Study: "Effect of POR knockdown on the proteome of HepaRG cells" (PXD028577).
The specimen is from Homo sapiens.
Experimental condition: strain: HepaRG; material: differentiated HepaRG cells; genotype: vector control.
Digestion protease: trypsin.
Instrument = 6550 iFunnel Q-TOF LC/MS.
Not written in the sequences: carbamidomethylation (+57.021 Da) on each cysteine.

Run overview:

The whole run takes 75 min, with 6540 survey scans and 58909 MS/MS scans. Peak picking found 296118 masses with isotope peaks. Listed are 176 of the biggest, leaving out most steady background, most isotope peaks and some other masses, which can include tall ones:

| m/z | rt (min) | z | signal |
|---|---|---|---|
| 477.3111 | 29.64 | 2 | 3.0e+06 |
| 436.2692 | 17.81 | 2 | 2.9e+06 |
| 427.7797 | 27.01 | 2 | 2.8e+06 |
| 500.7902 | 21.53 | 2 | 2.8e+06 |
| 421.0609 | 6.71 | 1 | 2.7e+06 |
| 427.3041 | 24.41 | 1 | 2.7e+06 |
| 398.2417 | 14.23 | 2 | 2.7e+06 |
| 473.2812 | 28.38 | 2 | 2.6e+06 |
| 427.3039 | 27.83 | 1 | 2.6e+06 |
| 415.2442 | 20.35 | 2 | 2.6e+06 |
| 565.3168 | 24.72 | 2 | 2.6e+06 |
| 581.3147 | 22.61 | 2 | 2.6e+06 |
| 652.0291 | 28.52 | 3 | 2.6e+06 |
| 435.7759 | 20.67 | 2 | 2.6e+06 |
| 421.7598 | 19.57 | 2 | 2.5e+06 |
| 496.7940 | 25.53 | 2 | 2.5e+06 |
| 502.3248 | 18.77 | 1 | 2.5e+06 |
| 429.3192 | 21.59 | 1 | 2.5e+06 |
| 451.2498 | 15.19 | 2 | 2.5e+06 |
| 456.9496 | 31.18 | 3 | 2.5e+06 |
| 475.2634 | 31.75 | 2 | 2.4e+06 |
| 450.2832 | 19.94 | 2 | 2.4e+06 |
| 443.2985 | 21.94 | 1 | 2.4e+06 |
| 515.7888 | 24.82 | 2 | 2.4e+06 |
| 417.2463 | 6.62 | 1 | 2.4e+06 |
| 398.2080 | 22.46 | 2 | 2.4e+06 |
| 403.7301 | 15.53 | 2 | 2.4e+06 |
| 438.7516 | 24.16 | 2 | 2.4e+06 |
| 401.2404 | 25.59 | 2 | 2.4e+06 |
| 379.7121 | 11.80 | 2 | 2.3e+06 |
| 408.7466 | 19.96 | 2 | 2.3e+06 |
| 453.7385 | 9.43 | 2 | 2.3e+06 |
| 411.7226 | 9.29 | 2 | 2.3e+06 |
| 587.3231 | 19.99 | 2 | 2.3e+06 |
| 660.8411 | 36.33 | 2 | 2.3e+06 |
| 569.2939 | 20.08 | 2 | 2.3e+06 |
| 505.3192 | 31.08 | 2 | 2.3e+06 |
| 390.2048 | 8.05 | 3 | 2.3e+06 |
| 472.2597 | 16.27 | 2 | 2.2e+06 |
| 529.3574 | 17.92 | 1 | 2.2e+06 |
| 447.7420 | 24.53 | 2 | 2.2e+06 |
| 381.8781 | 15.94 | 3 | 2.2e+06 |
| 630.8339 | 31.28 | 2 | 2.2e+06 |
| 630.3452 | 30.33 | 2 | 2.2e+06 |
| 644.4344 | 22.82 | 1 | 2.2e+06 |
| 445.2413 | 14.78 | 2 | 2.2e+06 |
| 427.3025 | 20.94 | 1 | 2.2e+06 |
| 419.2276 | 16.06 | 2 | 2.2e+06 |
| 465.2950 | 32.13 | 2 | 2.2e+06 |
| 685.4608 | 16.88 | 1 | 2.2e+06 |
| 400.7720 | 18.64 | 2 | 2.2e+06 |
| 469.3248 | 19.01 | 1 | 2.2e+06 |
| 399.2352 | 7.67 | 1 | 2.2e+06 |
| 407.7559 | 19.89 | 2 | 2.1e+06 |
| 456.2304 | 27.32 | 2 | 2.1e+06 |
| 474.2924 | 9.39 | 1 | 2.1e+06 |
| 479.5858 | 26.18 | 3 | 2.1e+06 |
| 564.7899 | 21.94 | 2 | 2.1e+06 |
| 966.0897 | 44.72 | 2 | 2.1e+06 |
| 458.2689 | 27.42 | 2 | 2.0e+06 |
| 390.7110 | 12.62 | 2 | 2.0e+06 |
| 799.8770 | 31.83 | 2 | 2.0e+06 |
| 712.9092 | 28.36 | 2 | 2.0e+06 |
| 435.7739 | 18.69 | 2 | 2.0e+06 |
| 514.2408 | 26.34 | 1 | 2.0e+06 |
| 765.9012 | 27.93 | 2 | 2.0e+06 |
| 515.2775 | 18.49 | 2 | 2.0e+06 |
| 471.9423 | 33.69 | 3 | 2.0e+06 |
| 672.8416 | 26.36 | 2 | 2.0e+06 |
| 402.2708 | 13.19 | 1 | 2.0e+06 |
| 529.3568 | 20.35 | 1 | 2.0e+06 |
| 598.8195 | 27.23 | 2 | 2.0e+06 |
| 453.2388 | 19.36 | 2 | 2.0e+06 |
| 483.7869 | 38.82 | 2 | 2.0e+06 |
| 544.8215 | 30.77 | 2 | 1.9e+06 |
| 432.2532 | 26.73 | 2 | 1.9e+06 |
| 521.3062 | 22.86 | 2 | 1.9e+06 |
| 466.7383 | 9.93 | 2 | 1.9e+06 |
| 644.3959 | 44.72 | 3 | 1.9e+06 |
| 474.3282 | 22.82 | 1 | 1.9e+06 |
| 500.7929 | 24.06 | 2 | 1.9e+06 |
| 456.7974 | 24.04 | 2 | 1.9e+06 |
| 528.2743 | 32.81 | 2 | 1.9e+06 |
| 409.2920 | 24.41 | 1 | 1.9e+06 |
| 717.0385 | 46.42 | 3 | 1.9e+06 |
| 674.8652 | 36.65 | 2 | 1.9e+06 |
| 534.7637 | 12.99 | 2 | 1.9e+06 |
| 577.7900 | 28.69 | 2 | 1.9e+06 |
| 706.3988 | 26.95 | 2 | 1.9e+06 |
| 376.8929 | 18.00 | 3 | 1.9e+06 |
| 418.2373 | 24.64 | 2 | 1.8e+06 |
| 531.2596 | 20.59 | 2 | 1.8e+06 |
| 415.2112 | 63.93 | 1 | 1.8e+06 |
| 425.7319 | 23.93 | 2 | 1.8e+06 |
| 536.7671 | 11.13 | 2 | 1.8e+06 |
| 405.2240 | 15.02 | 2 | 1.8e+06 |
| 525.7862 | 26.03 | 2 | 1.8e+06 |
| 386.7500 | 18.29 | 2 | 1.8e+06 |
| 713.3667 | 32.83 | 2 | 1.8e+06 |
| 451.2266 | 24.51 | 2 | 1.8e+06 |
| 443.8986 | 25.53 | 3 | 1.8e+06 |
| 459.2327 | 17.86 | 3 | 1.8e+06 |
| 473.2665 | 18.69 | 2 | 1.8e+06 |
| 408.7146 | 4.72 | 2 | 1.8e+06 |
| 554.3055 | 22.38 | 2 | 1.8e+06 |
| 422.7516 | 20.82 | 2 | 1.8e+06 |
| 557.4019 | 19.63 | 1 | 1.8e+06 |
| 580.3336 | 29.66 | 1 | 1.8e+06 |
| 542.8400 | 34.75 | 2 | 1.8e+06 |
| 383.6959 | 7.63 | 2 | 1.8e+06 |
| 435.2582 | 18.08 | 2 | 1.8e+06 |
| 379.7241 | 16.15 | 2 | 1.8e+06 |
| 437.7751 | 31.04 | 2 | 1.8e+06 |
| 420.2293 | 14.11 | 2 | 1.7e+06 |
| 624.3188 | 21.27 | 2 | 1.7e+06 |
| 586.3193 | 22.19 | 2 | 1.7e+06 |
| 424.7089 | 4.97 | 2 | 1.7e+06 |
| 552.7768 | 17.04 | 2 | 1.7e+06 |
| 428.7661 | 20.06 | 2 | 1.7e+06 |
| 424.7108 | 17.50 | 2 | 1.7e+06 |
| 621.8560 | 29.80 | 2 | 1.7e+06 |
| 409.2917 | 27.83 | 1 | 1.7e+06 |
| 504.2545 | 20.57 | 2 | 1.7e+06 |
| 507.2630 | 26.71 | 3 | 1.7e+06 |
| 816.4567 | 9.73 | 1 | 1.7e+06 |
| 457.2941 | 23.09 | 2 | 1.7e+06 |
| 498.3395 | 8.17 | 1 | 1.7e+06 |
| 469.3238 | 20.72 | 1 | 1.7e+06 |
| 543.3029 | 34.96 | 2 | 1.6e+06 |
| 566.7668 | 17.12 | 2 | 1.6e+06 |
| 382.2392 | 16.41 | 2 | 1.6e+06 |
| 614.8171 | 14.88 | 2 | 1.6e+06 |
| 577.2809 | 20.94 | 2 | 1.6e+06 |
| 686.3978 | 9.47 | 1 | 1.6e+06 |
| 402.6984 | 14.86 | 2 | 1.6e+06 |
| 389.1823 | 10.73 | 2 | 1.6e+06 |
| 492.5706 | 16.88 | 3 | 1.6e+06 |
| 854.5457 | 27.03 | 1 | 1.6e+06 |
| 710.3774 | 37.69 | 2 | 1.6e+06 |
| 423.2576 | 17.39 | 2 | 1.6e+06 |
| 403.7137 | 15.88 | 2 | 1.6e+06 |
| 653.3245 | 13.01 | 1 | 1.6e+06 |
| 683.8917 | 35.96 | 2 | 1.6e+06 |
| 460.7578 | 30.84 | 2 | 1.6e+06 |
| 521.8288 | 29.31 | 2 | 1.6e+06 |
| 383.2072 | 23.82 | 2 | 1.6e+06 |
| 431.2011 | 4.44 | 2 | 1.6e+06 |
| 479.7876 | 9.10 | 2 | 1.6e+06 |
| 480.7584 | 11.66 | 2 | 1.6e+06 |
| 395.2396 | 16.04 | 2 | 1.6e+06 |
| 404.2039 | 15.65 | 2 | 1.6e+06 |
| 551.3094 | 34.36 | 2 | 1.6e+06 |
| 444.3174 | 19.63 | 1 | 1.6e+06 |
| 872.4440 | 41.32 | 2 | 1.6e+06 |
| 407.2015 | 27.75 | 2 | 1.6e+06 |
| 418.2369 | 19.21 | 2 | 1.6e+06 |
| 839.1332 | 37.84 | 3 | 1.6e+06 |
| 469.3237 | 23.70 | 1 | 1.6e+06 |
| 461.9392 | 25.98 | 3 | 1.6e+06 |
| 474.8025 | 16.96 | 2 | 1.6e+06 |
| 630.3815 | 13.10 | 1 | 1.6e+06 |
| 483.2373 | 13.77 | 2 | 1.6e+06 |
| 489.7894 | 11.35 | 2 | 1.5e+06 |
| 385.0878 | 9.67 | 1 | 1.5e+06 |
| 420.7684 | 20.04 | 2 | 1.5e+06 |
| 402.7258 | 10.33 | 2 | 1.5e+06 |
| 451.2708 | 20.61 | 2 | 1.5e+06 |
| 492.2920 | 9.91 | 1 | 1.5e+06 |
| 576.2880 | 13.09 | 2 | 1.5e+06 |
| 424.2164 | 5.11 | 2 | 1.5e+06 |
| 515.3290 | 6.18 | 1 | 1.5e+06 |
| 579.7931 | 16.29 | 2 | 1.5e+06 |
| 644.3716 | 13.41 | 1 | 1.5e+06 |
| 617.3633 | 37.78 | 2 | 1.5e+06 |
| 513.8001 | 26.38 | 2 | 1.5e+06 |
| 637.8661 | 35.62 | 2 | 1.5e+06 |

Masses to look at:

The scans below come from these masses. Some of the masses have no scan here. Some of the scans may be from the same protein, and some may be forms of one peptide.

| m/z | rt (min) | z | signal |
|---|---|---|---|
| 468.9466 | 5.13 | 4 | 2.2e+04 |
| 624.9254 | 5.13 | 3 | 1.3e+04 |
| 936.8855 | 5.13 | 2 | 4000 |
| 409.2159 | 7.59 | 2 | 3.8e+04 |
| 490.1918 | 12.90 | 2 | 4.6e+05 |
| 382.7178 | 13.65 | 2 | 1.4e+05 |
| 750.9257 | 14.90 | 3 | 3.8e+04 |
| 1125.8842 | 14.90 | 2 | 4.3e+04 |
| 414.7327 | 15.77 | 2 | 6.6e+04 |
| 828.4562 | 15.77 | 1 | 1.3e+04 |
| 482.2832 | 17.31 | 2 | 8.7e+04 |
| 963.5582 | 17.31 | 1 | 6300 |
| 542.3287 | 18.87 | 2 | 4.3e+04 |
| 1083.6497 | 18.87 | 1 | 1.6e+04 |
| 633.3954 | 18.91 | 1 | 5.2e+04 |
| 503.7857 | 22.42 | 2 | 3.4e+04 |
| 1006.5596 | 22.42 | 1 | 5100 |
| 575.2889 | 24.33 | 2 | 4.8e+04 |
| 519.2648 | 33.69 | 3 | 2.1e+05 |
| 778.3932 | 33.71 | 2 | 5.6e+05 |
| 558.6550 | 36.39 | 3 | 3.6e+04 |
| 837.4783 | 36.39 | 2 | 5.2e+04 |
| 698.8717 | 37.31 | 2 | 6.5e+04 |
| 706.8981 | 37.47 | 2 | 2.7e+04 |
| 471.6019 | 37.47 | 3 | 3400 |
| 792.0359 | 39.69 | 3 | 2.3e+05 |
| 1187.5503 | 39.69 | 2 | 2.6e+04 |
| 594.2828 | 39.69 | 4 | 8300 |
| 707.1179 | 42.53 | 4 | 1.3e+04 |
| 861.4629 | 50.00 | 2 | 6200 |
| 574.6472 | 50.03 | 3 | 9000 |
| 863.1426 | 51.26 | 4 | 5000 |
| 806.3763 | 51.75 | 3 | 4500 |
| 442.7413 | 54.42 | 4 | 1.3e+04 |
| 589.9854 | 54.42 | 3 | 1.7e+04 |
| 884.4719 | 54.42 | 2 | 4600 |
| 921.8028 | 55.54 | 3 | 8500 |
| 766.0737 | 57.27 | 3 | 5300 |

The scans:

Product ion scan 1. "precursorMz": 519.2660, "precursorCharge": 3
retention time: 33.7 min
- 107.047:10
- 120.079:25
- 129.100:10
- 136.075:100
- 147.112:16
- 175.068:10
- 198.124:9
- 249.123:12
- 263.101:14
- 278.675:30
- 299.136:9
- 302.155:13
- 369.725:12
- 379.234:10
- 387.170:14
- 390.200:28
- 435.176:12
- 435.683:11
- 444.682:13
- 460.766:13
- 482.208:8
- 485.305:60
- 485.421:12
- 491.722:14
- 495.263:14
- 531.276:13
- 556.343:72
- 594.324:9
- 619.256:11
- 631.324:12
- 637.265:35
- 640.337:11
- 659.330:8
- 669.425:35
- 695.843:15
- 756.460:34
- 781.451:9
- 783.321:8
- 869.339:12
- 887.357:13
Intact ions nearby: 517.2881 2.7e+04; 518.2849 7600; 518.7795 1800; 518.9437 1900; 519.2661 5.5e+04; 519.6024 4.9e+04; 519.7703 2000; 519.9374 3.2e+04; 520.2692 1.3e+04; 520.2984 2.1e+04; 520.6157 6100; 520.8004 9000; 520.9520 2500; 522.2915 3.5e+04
Ions assigned: 120.08 = imm. F; 129.10 = y1-H2O; 136.08 = imm. Y; 147.11 = y1; 249.12 = a2; 278.68 = y5++; 369.73 = y7-H2O++; 390.20 = b3; 485.31 = y4; 531.28 = y9-H2O++; 556.34 = y5; 619.26 = b5-H2O; 631.32 = y11-H2O++; 637.27 = b5; 640.34 = y11++; 669.43 = y6; 695.84 = y12-H2O++; 756.46 = y7; 869.34 = b7-H2O; 887.36 = b7
ID: FELSCYSLAPQIK
Assignment confidence: almost certain
From: Argininosuccinate synthase (ASS1, P00966)

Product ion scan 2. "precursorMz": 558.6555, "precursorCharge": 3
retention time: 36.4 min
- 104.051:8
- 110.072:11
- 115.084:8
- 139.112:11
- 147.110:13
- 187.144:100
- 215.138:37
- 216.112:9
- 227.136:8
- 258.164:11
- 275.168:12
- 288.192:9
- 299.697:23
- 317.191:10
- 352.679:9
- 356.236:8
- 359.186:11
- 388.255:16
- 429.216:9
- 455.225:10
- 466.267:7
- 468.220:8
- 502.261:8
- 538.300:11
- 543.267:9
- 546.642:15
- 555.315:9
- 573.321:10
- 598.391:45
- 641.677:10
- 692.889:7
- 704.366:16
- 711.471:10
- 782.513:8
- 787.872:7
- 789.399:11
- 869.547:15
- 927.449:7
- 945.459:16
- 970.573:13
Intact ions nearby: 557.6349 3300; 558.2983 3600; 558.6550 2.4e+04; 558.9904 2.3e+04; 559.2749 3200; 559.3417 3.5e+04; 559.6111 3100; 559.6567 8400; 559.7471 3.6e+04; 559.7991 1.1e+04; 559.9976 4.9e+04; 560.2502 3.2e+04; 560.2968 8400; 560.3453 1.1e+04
Ions assigned: 104.05 = imm. M; 147.11 = y1; 187.14 = a2; 215.14 = b2; 275.17 = y2; 288.19 = a3; 299.70 = y5++; 356.24 = y6++; 388.26 = y3; 555.32 = b6-H2O; 573.32 = b6; 598.39 = y5; 704.37 = b7; 711.47 = y6; 782.51 = y7; 869.55 = y8; 945.46 = b10-H2O
ID: TITSVAMTSALPIIQK
Assignment confidence: almost certain
From: Perilipin-2 (PLIN2, Q99541)

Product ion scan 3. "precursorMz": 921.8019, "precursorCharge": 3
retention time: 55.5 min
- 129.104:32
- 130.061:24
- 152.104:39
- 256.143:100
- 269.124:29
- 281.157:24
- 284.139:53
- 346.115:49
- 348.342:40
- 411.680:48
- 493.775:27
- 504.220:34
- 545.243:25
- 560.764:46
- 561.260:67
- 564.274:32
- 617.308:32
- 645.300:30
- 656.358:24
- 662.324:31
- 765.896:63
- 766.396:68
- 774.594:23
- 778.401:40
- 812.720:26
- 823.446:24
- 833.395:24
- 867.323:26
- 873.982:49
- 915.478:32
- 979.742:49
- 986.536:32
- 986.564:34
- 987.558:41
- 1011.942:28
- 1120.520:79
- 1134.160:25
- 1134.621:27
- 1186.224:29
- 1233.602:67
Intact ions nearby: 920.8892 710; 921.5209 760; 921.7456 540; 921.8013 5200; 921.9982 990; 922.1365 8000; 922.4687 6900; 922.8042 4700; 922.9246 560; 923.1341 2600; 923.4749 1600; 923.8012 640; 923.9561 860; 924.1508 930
Ions assigned: 346.12 = internal-CGQ; 411.68 = b7++; 493.78 = y8++; 504.22 = b9++; 545.24 = b5-H2O; 560.76 = b10++; 617.31 = b11++; 662.32 = b6; 765.90 = y12++; 766.40 = y12++ isotope; 986.54 = y8; 1120.52 = b10; 1233.60 = b11
ID: (+43.01)-HEPVGVCGQIIPWNFPLLMQAWK
Assignment confidence: less likely
From: Aldehyde dehydrogenase, mitochondrial (ALDH2, P05091), if the peptide is right

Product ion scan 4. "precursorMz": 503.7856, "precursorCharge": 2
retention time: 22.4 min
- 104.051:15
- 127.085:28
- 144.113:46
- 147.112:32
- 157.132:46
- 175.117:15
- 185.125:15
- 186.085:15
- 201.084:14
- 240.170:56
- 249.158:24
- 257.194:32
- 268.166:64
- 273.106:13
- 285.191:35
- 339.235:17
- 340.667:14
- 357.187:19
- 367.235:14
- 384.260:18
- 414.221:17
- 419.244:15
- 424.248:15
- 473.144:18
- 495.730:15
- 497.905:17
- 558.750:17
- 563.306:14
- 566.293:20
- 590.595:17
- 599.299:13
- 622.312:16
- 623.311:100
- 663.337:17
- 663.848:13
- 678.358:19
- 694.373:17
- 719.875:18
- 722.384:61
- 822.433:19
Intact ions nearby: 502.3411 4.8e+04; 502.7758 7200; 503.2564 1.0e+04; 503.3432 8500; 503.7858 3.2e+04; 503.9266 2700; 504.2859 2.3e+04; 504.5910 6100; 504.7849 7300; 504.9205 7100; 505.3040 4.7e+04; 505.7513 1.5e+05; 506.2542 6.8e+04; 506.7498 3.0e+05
Ions assigned: 144.11 = a1; 175.12 = y1; 257.19 = a2; 268.17 = b2-NH3; 285.19 = b2; 367.24 = b3-NH3; 384.26 = b3; 424.25 = b4-NH3; 566.29 = y4; 623.31 = y5; 722.38 = y6
ID: K(+43.01)LVGYLDR
Assignment confidence: highly likely
From: Prosaposin (PSAP, P07602)

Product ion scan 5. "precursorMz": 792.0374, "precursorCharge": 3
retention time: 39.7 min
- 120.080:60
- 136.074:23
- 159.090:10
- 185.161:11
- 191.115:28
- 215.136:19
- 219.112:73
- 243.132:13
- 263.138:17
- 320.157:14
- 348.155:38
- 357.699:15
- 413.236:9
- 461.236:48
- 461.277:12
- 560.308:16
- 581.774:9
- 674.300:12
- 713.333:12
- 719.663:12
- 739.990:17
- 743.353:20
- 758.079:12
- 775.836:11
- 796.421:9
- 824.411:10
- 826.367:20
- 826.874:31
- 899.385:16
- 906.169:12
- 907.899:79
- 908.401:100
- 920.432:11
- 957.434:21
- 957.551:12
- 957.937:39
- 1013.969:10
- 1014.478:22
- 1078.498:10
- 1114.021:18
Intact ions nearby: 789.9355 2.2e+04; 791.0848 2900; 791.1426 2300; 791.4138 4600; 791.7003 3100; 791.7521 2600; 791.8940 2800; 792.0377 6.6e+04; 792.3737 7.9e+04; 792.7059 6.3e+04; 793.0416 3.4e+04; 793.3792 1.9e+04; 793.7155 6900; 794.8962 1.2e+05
Ions assigned: 120.08 = imm. F; 136.07 = imm. Y; 159.09 = imm. W; 191.12 = a2; 219.11 = b2; 243.13 = internal-EL; 263.14 = internal-VY; 320.16 = a3; 348.16 = b3; 413.24 = internal-AELV; 461.24 = b4; 560.31 = b5; 775.84 = y12++; 796.42 = a7; 824.41 = b7; 826.37 = y13++; 826.87 = y13++ isotope; 899.39 = y14-NH3++; 907.90 = y14++; 908.40 = y14++ isotope; 957.43 = y15++; 957.94 = y15++ isotope; 1013.97 = y16++; 1014.48 = y16++ isotope; 1078.50 = y17++; 1114.02 = y18++
ID: FAELVYTGFWHSPECEFVR
Assignment confidence: highly likely
From: Argininosuccinate synthase (ASS1, P00966)

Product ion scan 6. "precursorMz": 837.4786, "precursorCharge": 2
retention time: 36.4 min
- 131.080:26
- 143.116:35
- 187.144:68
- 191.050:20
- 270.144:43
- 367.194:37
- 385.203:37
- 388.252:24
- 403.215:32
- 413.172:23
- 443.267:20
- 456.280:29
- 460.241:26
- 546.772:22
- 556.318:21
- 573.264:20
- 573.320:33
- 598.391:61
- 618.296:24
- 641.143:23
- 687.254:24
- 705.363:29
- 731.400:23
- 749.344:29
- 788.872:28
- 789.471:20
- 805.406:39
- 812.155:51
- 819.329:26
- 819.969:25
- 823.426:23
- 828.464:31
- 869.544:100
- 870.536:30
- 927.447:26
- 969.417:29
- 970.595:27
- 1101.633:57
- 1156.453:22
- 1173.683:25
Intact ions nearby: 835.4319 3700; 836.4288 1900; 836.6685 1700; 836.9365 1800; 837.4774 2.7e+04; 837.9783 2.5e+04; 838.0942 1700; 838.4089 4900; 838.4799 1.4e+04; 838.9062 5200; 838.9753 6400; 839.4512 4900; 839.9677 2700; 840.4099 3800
Same neutral mass as scan 2, in a different charge state and at about the same time. The peaks in common include scan 2's b6, y3, y5 and y8.
Ions assigned: 187.14 = a2; 385.20 = b4-H2O; 388.25 = y3; 403.22 = b4; 573.32 = b6; 598.39 = y5; 805.41 = b8; 828.46 = p-H2O++; 869.54 = y8; 970.60 = y9; 1101.63 = y10
ID: TITSVAMTSALPIIQK
Assignment confidence: highly likely
From: Perilipin-2 (PLIN2, Q99541)

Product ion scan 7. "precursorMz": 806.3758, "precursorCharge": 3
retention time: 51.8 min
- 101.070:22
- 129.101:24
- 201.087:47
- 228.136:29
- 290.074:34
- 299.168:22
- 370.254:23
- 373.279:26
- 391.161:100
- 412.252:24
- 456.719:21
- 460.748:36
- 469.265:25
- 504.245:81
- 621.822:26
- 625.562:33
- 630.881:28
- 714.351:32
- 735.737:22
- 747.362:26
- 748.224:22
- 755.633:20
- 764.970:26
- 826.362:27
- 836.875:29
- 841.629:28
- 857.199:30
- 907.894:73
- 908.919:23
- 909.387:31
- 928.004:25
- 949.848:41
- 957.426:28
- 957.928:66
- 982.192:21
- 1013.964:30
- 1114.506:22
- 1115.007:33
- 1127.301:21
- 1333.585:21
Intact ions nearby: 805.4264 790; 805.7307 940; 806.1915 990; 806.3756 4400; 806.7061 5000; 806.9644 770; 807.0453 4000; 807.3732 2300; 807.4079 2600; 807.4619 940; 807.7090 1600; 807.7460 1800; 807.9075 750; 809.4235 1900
Ions assigned: 391.16 = b3; 504.25 = b4; 826.36 = y13++; 907.89 = y14++; 957.43 = y15++; 1013.96 = y16++
ID: (+43.01)-FAELVYTGFWHSPECEFVR
Assignment confidence: less likely
From: Argininosuccinate synthase (ASS1, P00966), if the peptide is right

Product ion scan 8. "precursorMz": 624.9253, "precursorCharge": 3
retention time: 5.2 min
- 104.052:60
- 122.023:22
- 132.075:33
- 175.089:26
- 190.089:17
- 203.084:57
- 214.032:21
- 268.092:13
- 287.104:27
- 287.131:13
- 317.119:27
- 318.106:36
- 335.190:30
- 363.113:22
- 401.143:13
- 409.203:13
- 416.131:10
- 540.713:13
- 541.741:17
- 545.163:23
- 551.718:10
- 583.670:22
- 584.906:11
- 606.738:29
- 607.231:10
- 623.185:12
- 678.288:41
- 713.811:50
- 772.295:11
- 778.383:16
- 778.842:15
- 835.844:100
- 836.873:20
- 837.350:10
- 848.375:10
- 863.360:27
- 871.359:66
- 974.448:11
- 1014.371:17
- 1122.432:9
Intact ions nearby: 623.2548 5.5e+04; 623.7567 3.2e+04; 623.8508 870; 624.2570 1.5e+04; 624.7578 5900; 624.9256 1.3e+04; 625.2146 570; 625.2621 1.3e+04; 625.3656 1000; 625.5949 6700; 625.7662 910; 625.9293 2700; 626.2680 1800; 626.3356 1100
Ions assigned: 104.05 = imm. M; 175.09 = a2; 203.08 = b2; 318.11 = b3; 335.19 = y3; 541.74 = y10++; 678.29 = y13++; 713.81 = y14++; 835.84 = y16++; 871.36 = y17++
ID: MADEAGSEADHEGTHSTK
Assignment confidence: highly likely
From: Fibrinogen alpha chain (FGA, P02671)

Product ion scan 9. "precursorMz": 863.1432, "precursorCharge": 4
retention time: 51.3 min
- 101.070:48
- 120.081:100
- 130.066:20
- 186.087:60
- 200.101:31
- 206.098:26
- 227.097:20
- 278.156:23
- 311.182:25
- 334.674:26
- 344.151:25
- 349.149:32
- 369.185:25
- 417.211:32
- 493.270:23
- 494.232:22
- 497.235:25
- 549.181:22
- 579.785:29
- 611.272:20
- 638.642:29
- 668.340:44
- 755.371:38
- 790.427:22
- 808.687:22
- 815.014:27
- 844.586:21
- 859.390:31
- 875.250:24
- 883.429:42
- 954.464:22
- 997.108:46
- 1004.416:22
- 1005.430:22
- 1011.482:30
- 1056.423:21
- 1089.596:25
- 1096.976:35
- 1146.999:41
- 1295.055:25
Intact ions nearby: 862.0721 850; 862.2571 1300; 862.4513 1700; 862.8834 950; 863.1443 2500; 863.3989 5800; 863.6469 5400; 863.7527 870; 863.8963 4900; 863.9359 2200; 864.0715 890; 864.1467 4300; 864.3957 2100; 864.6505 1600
Ions assigned: 101.07 = imm. Q; 120.08 = imm. F; 186.09 = b2; 200.10 = internal-QA; 334.67 = y6++; 349.15 = b3; 369.19 = y7-H2O++; 497.24 = y10-H2O++; 579.79 = y11++; 668.34 = y6; 755.37 = y7; 883.43 = y8; 954.46 = y9; 1011.48 = y10; 1295.06 = y23++
ID: ANYLSQALQAGTVWVNCYDVFGAQSPFGGYK, carrying a calcium ion in place of two protons (+37.947 Da) at an undetermined site
Assignment confidence: about even
From: Aldehyde dehydrogenase, mitochondrial (ALDH2, P05091), if the peptide is right

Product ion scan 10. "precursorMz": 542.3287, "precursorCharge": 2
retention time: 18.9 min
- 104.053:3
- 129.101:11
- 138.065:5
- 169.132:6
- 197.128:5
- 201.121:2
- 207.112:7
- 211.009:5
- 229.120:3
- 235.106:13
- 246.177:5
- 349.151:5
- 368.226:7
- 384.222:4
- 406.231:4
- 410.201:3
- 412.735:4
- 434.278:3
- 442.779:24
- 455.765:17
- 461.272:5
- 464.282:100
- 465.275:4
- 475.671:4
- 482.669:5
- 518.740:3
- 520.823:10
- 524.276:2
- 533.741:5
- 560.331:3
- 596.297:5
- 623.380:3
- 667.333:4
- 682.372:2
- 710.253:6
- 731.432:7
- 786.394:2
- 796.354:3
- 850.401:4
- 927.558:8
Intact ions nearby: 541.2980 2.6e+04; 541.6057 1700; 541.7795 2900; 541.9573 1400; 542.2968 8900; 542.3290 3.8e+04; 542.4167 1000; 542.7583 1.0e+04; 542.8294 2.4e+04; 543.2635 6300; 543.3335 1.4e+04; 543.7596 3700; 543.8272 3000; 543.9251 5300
Ions assigned: 129.10 = a2; 201.12 = internal-VT; 246.18 = y2; 368.23 = internal-PVK(+43.01); 455.77 = y8-NH3++; 461.27 = y4; 464.28 = y8++; 560.33 = y5; 623.38 = b6; 731.43 = y6; 927.56 = y8
ID: GVPVK(+43.01)VTNVK
Assignment confidence: highly likely
From: Argininosuccinate synthase (ASS1, P00966)

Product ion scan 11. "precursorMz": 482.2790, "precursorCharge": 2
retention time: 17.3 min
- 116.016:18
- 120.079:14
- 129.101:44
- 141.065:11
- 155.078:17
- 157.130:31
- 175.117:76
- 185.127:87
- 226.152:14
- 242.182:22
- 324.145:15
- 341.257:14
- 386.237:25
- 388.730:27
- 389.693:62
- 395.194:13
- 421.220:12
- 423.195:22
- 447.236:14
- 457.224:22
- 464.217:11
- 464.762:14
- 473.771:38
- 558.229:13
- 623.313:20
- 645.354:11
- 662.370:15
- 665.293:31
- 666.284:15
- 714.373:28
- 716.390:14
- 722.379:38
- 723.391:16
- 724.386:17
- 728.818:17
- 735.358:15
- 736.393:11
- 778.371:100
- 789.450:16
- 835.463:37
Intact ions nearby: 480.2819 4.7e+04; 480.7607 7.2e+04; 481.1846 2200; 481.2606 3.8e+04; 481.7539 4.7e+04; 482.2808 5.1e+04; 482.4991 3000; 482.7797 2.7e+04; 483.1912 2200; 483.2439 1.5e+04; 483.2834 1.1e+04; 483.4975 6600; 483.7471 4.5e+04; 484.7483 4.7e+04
Relative to scan 4, this peptide measures about 43.01 Da lighter. Shared peaks include that scan's y1, y5 and y6. Shifted by that mass: that scan's b2 to 242.18.
Ions assigned: 175.12 = y1; 242.18 = b2; 341.26 = b3; 473.77 = p-NH3++; 623.31 = y5; 722.38 = y6; 789.45 = b7; 835.46 = y7
ID: KLVGYLDR
Assignment confidence: highly likely
From: Prosaposin (PSAP, P07602)

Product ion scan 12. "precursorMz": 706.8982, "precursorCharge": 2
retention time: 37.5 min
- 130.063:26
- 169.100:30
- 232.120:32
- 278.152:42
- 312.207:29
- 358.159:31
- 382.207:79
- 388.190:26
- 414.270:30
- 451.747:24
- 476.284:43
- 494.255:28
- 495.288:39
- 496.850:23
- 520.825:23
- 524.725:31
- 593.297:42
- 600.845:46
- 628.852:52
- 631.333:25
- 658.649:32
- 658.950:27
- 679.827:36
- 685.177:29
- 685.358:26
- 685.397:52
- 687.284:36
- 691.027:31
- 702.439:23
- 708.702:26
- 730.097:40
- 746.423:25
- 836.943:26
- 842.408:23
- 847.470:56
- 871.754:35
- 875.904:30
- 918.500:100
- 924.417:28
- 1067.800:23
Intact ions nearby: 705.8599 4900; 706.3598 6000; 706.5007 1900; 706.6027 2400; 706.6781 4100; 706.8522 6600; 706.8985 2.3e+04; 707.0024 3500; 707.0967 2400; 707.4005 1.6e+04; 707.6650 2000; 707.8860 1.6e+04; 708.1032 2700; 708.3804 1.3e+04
Ions assigned: 278.15 = y2; 382.21 = b4; 476.28 = y4; 495.29 = b5; 628.85 = y13++; 746.42 = y7; 847.47 = y8; 918.50 = y9
ID: (+43.01)-LGPALATGNVVVMK
Assignment confidence: highly likely
From: Aldehyde dehydrogenase, mitochondrial (ALDH2, P05091)

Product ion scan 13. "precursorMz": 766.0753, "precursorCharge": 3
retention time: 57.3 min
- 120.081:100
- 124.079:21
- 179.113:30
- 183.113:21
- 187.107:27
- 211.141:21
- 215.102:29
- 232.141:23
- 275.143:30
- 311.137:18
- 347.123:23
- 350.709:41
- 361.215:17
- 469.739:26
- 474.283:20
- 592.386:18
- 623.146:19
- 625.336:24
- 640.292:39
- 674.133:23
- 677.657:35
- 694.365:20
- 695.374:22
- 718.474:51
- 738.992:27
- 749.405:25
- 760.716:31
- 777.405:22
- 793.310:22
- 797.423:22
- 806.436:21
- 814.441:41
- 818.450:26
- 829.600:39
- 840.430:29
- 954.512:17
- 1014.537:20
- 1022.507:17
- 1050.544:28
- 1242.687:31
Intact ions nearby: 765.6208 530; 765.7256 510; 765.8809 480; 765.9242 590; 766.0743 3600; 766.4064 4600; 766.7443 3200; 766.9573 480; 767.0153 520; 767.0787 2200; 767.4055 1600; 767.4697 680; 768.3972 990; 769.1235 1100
Ions assigned: 120.08 = imm. F; 187.11 = a2; 215.10 = b2; 232.14 = y2; 350.71 = y6++; 695.37 = y12++; 797.42 = y7-NH3; 814.44 = y7; 1242.69 = y11
ID: DVPFSVVYFPLFANLNQLGR
Assignment confidence: about even
From: Mitochondrial glutamate carrier 1 (SLC25A22, Q9H936), if the peptide is right

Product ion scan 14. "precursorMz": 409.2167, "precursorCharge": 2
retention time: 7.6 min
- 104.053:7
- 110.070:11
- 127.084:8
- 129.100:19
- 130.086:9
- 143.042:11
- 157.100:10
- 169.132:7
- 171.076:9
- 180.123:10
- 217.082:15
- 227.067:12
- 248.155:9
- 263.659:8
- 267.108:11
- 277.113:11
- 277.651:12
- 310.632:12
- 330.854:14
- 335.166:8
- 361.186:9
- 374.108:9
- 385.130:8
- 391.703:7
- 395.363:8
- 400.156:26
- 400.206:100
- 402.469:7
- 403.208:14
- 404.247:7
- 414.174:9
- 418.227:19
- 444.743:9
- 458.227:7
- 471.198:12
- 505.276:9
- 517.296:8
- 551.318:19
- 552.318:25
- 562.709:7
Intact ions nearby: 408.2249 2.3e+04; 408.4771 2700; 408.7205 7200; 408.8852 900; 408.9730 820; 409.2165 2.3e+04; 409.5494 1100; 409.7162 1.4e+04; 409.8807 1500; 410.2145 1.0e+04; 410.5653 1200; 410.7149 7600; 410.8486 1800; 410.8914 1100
Ions assigned: 110.07 = imm. H; 130.09 = y1-NH3; 267.11 = b2; 400.21 = p-H2O++; 404.25 = y4; 414.17 = b3; 471.20 = b4; 551.32 = y5
ID: EHFGTVK
Assignment confidence: highly likely
From: Translin (TSN, Q15631)

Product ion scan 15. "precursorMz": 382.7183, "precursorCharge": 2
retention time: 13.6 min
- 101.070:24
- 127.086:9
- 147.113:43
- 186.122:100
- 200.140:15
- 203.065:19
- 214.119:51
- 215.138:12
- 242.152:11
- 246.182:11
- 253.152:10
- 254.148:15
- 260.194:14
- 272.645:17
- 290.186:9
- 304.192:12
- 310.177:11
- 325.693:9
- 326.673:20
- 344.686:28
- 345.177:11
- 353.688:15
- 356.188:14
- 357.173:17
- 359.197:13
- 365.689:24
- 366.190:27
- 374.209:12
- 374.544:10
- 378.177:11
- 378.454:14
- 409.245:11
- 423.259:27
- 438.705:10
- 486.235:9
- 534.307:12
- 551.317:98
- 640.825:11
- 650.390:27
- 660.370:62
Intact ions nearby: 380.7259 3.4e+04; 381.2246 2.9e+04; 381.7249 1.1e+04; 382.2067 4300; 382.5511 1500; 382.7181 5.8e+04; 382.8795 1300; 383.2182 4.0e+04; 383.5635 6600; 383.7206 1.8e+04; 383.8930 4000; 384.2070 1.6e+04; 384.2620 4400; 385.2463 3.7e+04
Ions assigned: 147.11 = y1; 186.12 = a2; 214.12 = b2; 242.15 = internal-IAG; 310.18 = y2; 374.21 = p-NH3++; 423.26 = y3; 551.32 = y5
ID: (+43.01)-GIAGLYK
Assignment confidence: more likely than not
From: Mitochondrial glutamate carrier 1 (SLC25A22, Q9H936), if the peptide is right

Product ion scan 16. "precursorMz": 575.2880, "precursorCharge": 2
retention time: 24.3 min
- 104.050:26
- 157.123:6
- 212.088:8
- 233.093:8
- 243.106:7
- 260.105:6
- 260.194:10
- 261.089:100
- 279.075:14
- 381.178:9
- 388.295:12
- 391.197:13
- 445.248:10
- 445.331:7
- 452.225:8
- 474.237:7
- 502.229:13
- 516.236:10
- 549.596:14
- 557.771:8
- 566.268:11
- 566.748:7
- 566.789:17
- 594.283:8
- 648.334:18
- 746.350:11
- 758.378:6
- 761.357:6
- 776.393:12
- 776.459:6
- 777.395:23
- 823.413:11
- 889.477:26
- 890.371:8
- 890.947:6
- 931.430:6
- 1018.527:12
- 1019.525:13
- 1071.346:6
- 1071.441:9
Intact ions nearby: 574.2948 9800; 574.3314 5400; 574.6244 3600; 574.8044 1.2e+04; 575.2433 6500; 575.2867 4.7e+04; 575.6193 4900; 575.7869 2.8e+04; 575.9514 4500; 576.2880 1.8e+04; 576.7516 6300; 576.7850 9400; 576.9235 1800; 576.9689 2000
Ions assigned: 104.05 = imm. M; 233.09 = a2; 260.11 = internal-MQ; 260.19 = y2; 261.09 = b2; 474.24 = a4; 502.23 = b4; 648.33 = y5; 758.38 = y6-H2O; 776.39 = y6; 889.48 = y7; 890.37 = b7; 1018.53 = y8; 1019.53 = y8 isotope
ID: MELQEMQLK
Assignment confidence: about even
Other contenders: MEIQEMQLK [about even]
The I/L forms fit the peaks equally well.
From: Tropomyosin alpha-4 chain (TPM4, P67936) (or a close relative)

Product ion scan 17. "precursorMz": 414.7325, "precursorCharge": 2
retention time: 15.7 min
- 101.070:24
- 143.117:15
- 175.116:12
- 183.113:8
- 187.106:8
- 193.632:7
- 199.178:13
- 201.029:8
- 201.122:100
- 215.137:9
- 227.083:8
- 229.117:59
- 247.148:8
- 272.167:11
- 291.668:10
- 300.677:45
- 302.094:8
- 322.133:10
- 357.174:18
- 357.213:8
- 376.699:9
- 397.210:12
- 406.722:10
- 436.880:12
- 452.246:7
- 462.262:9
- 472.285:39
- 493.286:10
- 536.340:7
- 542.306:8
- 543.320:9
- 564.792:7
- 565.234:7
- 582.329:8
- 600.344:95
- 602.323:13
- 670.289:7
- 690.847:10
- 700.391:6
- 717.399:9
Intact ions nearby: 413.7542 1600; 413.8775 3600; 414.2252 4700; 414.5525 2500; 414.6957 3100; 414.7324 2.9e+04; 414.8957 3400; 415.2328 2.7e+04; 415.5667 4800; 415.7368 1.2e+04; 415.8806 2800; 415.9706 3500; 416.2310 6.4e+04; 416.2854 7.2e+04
Ions assigned: 101.07 = imm. Q; 175.12 = y1; 201.12 = a2; 229.12 = b2; 272.17 = y2; 291.67 = y5-H2O++; 300.68 = y5++; 357.17 = b3; 357.21 = y6++; 472.29 = y4; 582.33 = y5-H2O; 600.34 = y5
ID: DIQSLPR
Assignment confidence: almost certain
From: EH domain-containing protein 1 (EHD1, Q9H4M9) (or a close relative)

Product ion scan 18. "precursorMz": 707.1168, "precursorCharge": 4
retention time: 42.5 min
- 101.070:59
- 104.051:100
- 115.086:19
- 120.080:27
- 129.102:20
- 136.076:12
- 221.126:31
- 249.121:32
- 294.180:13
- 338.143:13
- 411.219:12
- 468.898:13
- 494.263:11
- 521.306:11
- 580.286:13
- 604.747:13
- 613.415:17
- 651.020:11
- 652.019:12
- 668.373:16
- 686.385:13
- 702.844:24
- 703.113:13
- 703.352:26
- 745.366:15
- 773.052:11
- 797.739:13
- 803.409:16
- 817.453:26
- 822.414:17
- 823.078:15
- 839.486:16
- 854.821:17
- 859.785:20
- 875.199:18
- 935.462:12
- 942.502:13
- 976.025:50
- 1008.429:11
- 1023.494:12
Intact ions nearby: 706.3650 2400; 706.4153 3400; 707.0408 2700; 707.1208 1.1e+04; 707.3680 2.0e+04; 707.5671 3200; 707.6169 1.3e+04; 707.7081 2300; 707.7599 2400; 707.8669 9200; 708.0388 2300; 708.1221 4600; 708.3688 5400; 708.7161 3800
Ions assigned: 101.07 = imm. Q; 104.05 = imm. M; 120.08 = imm. F; 129.10 = y1-H2O; 136.08 = imm. Y; 221.13 = a2; 249.12 = b2; 294.18 = y2; 521.31 = y4; 651.02 = y17+++; 668.37 = y5; 817.45 = y14++; 859.79 = y24+++; 976.03 = y17++
ID: TFIGPGGNMPGYLRPETAQGIFLNFK
Assignment confidence: about even
From: Glycine--tRNA ligase (GARS1, P41250), if the peptide is right

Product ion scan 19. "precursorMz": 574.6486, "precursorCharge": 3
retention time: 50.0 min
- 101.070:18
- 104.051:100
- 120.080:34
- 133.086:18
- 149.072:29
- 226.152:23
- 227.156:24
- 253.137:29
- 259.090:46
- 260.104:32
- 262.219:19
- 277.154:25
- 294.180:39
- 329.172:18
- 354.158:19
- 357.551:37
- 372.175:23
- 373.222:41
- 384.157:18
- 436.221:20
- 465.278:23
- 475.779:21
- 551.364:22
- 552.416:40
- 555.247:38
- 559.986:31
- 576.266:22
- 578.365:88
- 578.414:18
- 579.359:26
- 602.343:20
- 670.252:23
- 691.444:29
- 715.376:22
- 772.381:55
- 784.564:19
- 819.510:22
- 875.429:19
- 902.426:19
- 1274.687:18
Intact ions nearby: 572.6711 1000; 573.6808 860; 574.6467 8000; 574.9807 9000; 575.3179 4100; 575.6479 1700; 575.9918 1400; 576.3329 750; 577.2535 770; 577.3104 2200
Ions assigned: 101.07 = imm. Q; 104.05 = imm. M; 120.08 = imm. F; 259.09 = b2; 260.10 = internal-MQ; 277.15 = y2-NH3; 294.18 = y2; 354.16 = b3-H2O; 372.18 = b3; 465.28 = y3; 475.78 = y7++; 576.27 = b5; 578.37 = y4; 602.34 = y10++; 691.44 = y5; 772.38 = b7; 819.51 = y6
ID: EEIFGPVMQILK(+43.01)FK
Assignment confidence: highly likely
From: Aldehyde dehydrogenase, mitochondrial (ALDH2, P05091)

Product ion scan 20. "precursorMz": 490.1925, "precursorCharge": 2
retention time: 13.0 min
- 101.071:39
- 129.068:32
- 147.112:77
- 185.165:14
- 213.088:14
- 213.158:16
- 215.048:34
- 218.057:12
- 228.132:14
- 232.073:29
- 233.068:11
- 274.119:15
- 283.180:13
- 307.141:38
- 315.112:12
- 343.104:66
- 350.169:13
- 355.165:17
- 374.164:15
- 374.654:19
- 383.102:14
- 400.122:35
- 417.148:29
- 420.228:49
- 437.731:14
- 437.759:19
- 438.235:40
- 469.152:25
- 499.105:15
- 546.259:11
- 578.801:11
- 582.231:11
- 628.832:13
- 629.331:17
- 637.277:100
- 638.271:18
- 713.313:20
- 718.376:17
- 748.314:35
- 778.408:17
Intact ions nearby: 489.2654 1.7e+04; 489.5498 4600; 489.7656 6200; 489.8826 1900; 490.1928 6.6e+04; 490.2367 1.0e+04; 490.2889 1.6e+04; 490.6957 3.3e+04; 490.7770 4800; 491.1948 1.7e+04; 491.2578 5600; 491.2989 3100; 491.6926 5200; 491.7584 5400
Ions assigned: 147.11 = y1; 218.06 = internal-GC; 232.07 = b2; 274.12 = internal-CI; 307.14 = y2; 315.11 = a3; 343.10 = b3; 374.65 = y6++; 383.10 = b4-NH3; 400.12 = b4; 420.23 = y3; 637.28 = y5; 748.31 = y6
ID: CAQ(-17.03)GCICK
Assignment confidence: more likely than not
From: Metallothionein-2 (MT2A, P02795) (or a close relative), if the peptide is right

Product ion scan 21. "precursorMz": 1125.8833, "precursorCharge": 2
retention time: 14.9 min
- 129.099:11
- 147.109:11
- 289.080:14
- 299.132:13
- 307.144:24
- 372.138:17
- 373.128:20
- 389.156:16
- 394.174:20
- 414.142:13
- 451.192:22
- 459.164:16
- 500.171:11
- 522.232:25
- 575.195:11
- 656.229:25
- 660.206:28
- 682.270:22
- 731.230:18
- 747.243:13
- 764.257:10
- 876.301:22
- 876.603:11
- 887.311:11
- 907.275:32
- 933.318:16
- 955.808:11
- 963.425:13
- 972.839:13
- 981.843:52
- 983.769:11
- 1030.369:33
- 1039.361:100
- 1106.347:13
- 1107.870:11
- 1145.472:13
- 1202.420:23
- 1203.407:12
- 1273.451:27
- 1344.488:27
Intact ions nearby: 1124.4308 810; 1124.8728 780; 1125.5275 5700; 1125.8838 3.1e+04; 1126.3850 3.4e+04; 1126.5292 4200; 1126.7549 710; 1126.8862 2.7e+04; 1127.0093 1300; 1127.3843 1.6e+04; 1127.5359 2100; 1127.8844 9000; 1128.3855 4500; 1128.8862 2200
Ions assigned: 289.08 = b2; 307.14 = y2; 394.17 = y3; 451.19 = y4; 459.16 = internal-PNCS; 522.23 = y5; 660.21 = b5; 682.27 = y6; 747.24 = b6; 876.30 = y16++; 907.28 = b7; 933.32 = y17++; 972.84 = y18-H2O++; 981.84 = y18++; 1030.37 = y9; 1039.36 = y19++; 1202.42 = y11; 1203.41 = b11-H2O; 1273.45 = y12; 1344.49 = y13
ID: (+42.01)-MDPNCSCAAGDSCTCAGSCK
Assignment confidence: almost certain
From: Metallothionein-2 (MT2A, P02795)

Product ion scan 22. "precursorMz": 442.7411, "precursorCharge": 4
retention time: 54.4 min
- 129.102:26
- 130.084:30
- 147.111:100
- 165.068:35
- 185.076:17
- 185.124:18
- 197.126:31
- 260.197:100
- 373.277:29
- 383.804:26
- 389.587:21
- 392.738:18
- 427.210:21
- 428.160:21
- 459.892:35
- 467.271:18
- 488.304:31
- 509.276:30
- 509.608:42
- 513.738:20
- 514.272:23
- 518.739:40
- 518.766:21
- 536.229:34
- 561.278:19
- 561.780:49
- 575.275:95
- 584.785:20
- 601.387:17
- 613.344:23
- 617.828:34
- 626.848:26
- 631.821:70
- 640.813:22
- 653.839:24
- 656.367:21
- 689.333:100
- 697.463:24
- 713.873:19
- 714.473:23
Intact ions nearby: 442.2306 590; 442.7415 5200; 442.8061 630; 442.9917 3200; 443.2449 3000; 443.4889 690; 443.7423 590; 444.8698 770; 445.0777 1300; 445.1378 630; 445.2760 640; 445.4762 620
Ions assigned: 129.10 = y1-H2O; 130.08 = y1-NH3; 147.11 = y1; 260.20 = y2; 373.28 = y3; 488.30 = y4; 601.39 = y5; 713.87 = y12++; 714.47 = y6
ID: EIVDSYLPVILDIIK + a calcium ion in place of two protons (+37.947 Da) (site open)
Assignment confidence: highly likely
From: Prosaposin (PSAP, P07602)

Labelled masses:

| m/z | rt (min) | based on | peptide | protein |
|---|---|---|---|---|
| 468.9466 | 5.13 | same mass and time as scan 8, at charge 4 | MADEAGSEADHEGTHSTK | FGA |
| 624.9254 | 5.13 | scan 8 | MADEAGSEADHEGTHSTK | FGA |
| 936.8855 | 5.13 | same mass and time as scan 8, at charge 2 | MADEAGSEADHEGTHSTK | FGA |
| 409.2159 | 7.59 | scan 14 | EHFGTVK | TSN |
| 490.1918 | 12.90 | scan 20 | CAQ(-17.03)GCICK (uncertain) | MT2A (or a close relative), if the peptide is right |
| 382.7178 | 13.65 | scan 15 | (+43.01)-GIAGLYK (uncertain) | SLC25A22, if the peptide is right |
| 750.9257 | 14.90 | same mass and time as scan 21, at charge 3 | (+42.01)-MDPNCSCAAGDSCTCAGSCK | MT2A |
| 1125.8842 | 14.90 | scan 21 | (+42.01)-MDPNCSCAAGDSCTCAGSCK | MT2A |
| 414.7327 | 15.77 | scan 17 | DIQSLPR | EHD1 (or a close relative) |
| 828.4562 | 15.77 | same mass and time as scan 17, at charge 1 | DIQSLPR | EHD1 (or a close relative) |
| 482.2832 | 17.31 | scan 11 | KLVGYLDR | PSAP |
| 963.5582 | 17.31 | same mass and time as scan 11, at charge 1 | KLVGYLDR | PSAP |
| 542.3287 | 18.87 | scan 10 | GVPVK(+43.01)VTNVK | ASS1 |
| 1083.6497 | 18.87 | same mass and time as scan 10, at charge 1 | GVPVK(+43.01)VTNVK | ASS1 |
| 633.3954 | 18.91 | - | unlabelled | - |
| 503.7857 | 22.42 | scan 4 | K(+43.01)LVGYLDR | PSAP |
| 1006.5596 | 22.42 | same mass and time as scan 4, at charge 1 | K(+43.01)LVGYLDR | PSAP |
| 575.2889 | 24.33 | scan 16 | MELQEMQLK (I or L uncertain) | TPM4 (or a close relative) |
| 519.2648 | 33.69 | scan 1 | FELSCYSLAPQIK | ASS1 |
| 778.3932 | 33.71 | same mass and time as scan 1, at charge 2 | FELSCYSLAPQIK | ASS1 |
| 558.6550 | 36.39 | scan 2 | TITSVAMTSALPIIQK | PLIN2 |
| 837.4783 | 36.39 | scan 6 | TITSVAMTSALPIIQK | PLIN2 |
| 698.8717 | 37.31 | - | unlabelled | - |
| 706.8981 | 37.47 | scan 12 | (+43.01)-LGPALATGNVVVMK | ALDH2 |
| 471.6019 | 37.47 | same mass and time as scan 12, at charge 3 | (+43.01)-LGPALATGNVVVMK | ALDH2 |
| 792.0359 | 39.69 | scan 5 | FAELVYTGFWHSPECEFVR | ASS1 |
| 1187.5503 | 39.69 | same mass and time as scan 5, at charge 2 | FAELVYTGFWHSPECEFVR | ASS1 |
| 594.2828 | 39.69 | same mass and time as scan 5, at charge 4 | FAELVYTGFWHSPECEFVR | ASS1 |
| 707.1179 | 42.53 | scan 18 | TFIGPGGNMPGYLRPETAQGIFLNFK (uncertain) | GARS1, if the peptide is right |
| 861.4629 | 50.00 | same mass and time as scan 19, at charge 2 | EEIFGPVMQILK(+43.01)FK | ALDH2 |
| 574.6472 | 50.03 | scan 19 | EEIFGPVMQILK(+43.01)FK | ALDH2 |
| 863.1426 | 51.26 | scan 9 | ANYLSQALQAGTVWVNCYDVFGAQSPFGGYK + a calcium ion in place of two protons (+37.947 Da) (site open) (only a guess) | ALDH2, if the peptide is right |
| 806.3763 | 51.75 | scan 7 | (+43.01)-FAELVYTGFWHSPECEFVR (only a guess) | ASS1, if the peptide is right |
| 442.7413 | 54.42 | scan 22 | EIVDSYLPVILDIIK plus a calcium ion in place of two protons (+37.947 Da), site not determined | PSAP |
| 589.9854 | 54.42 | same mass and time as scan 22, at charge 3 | EIVDSYLPVILDIIK with a calcium ion in place of two protons (+37.947 Da); the site is not settled | PSAP |
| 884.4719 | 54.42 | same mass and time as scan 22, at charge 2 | EIVDSYLPVILDIIK, carrying a calcium ion in place of two protons (+37.947 Da) at an undetermined site | PSAP |
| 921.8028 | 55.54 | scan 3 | (+43.01)-HEPVGVCGQIIPWNFPLLMQAWK (only a guess) | ALDH2, if the peptide is right |
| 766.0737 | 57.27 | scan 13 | DVPFSVVYFPLFANLNQLGR (uncertain) | SLC25A22, if the peptide is right |

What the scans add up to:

- Scans 1, 5 and 10: 3 peptides of Argininosuccinate synthase (ASS1, P00966). These scans cover residues 128-140, 230-239 and 317-335 of its 412 residues. Scan 7 may belong here too.
- Scans 4, 11 and 22: 2 peptides of Prosaposin (PSAP, P07602). These scans cover residues 108-122 and 414-421 of its 524 residues.
- Scans 12 and 19: 2 peptides of Aldehyde dehydrogenase, mitochondrial (ALDH2, P05091). These scans cover residues 196-209 and 415-428 of its 517 residues. Scans 3 and 9 may belong here too.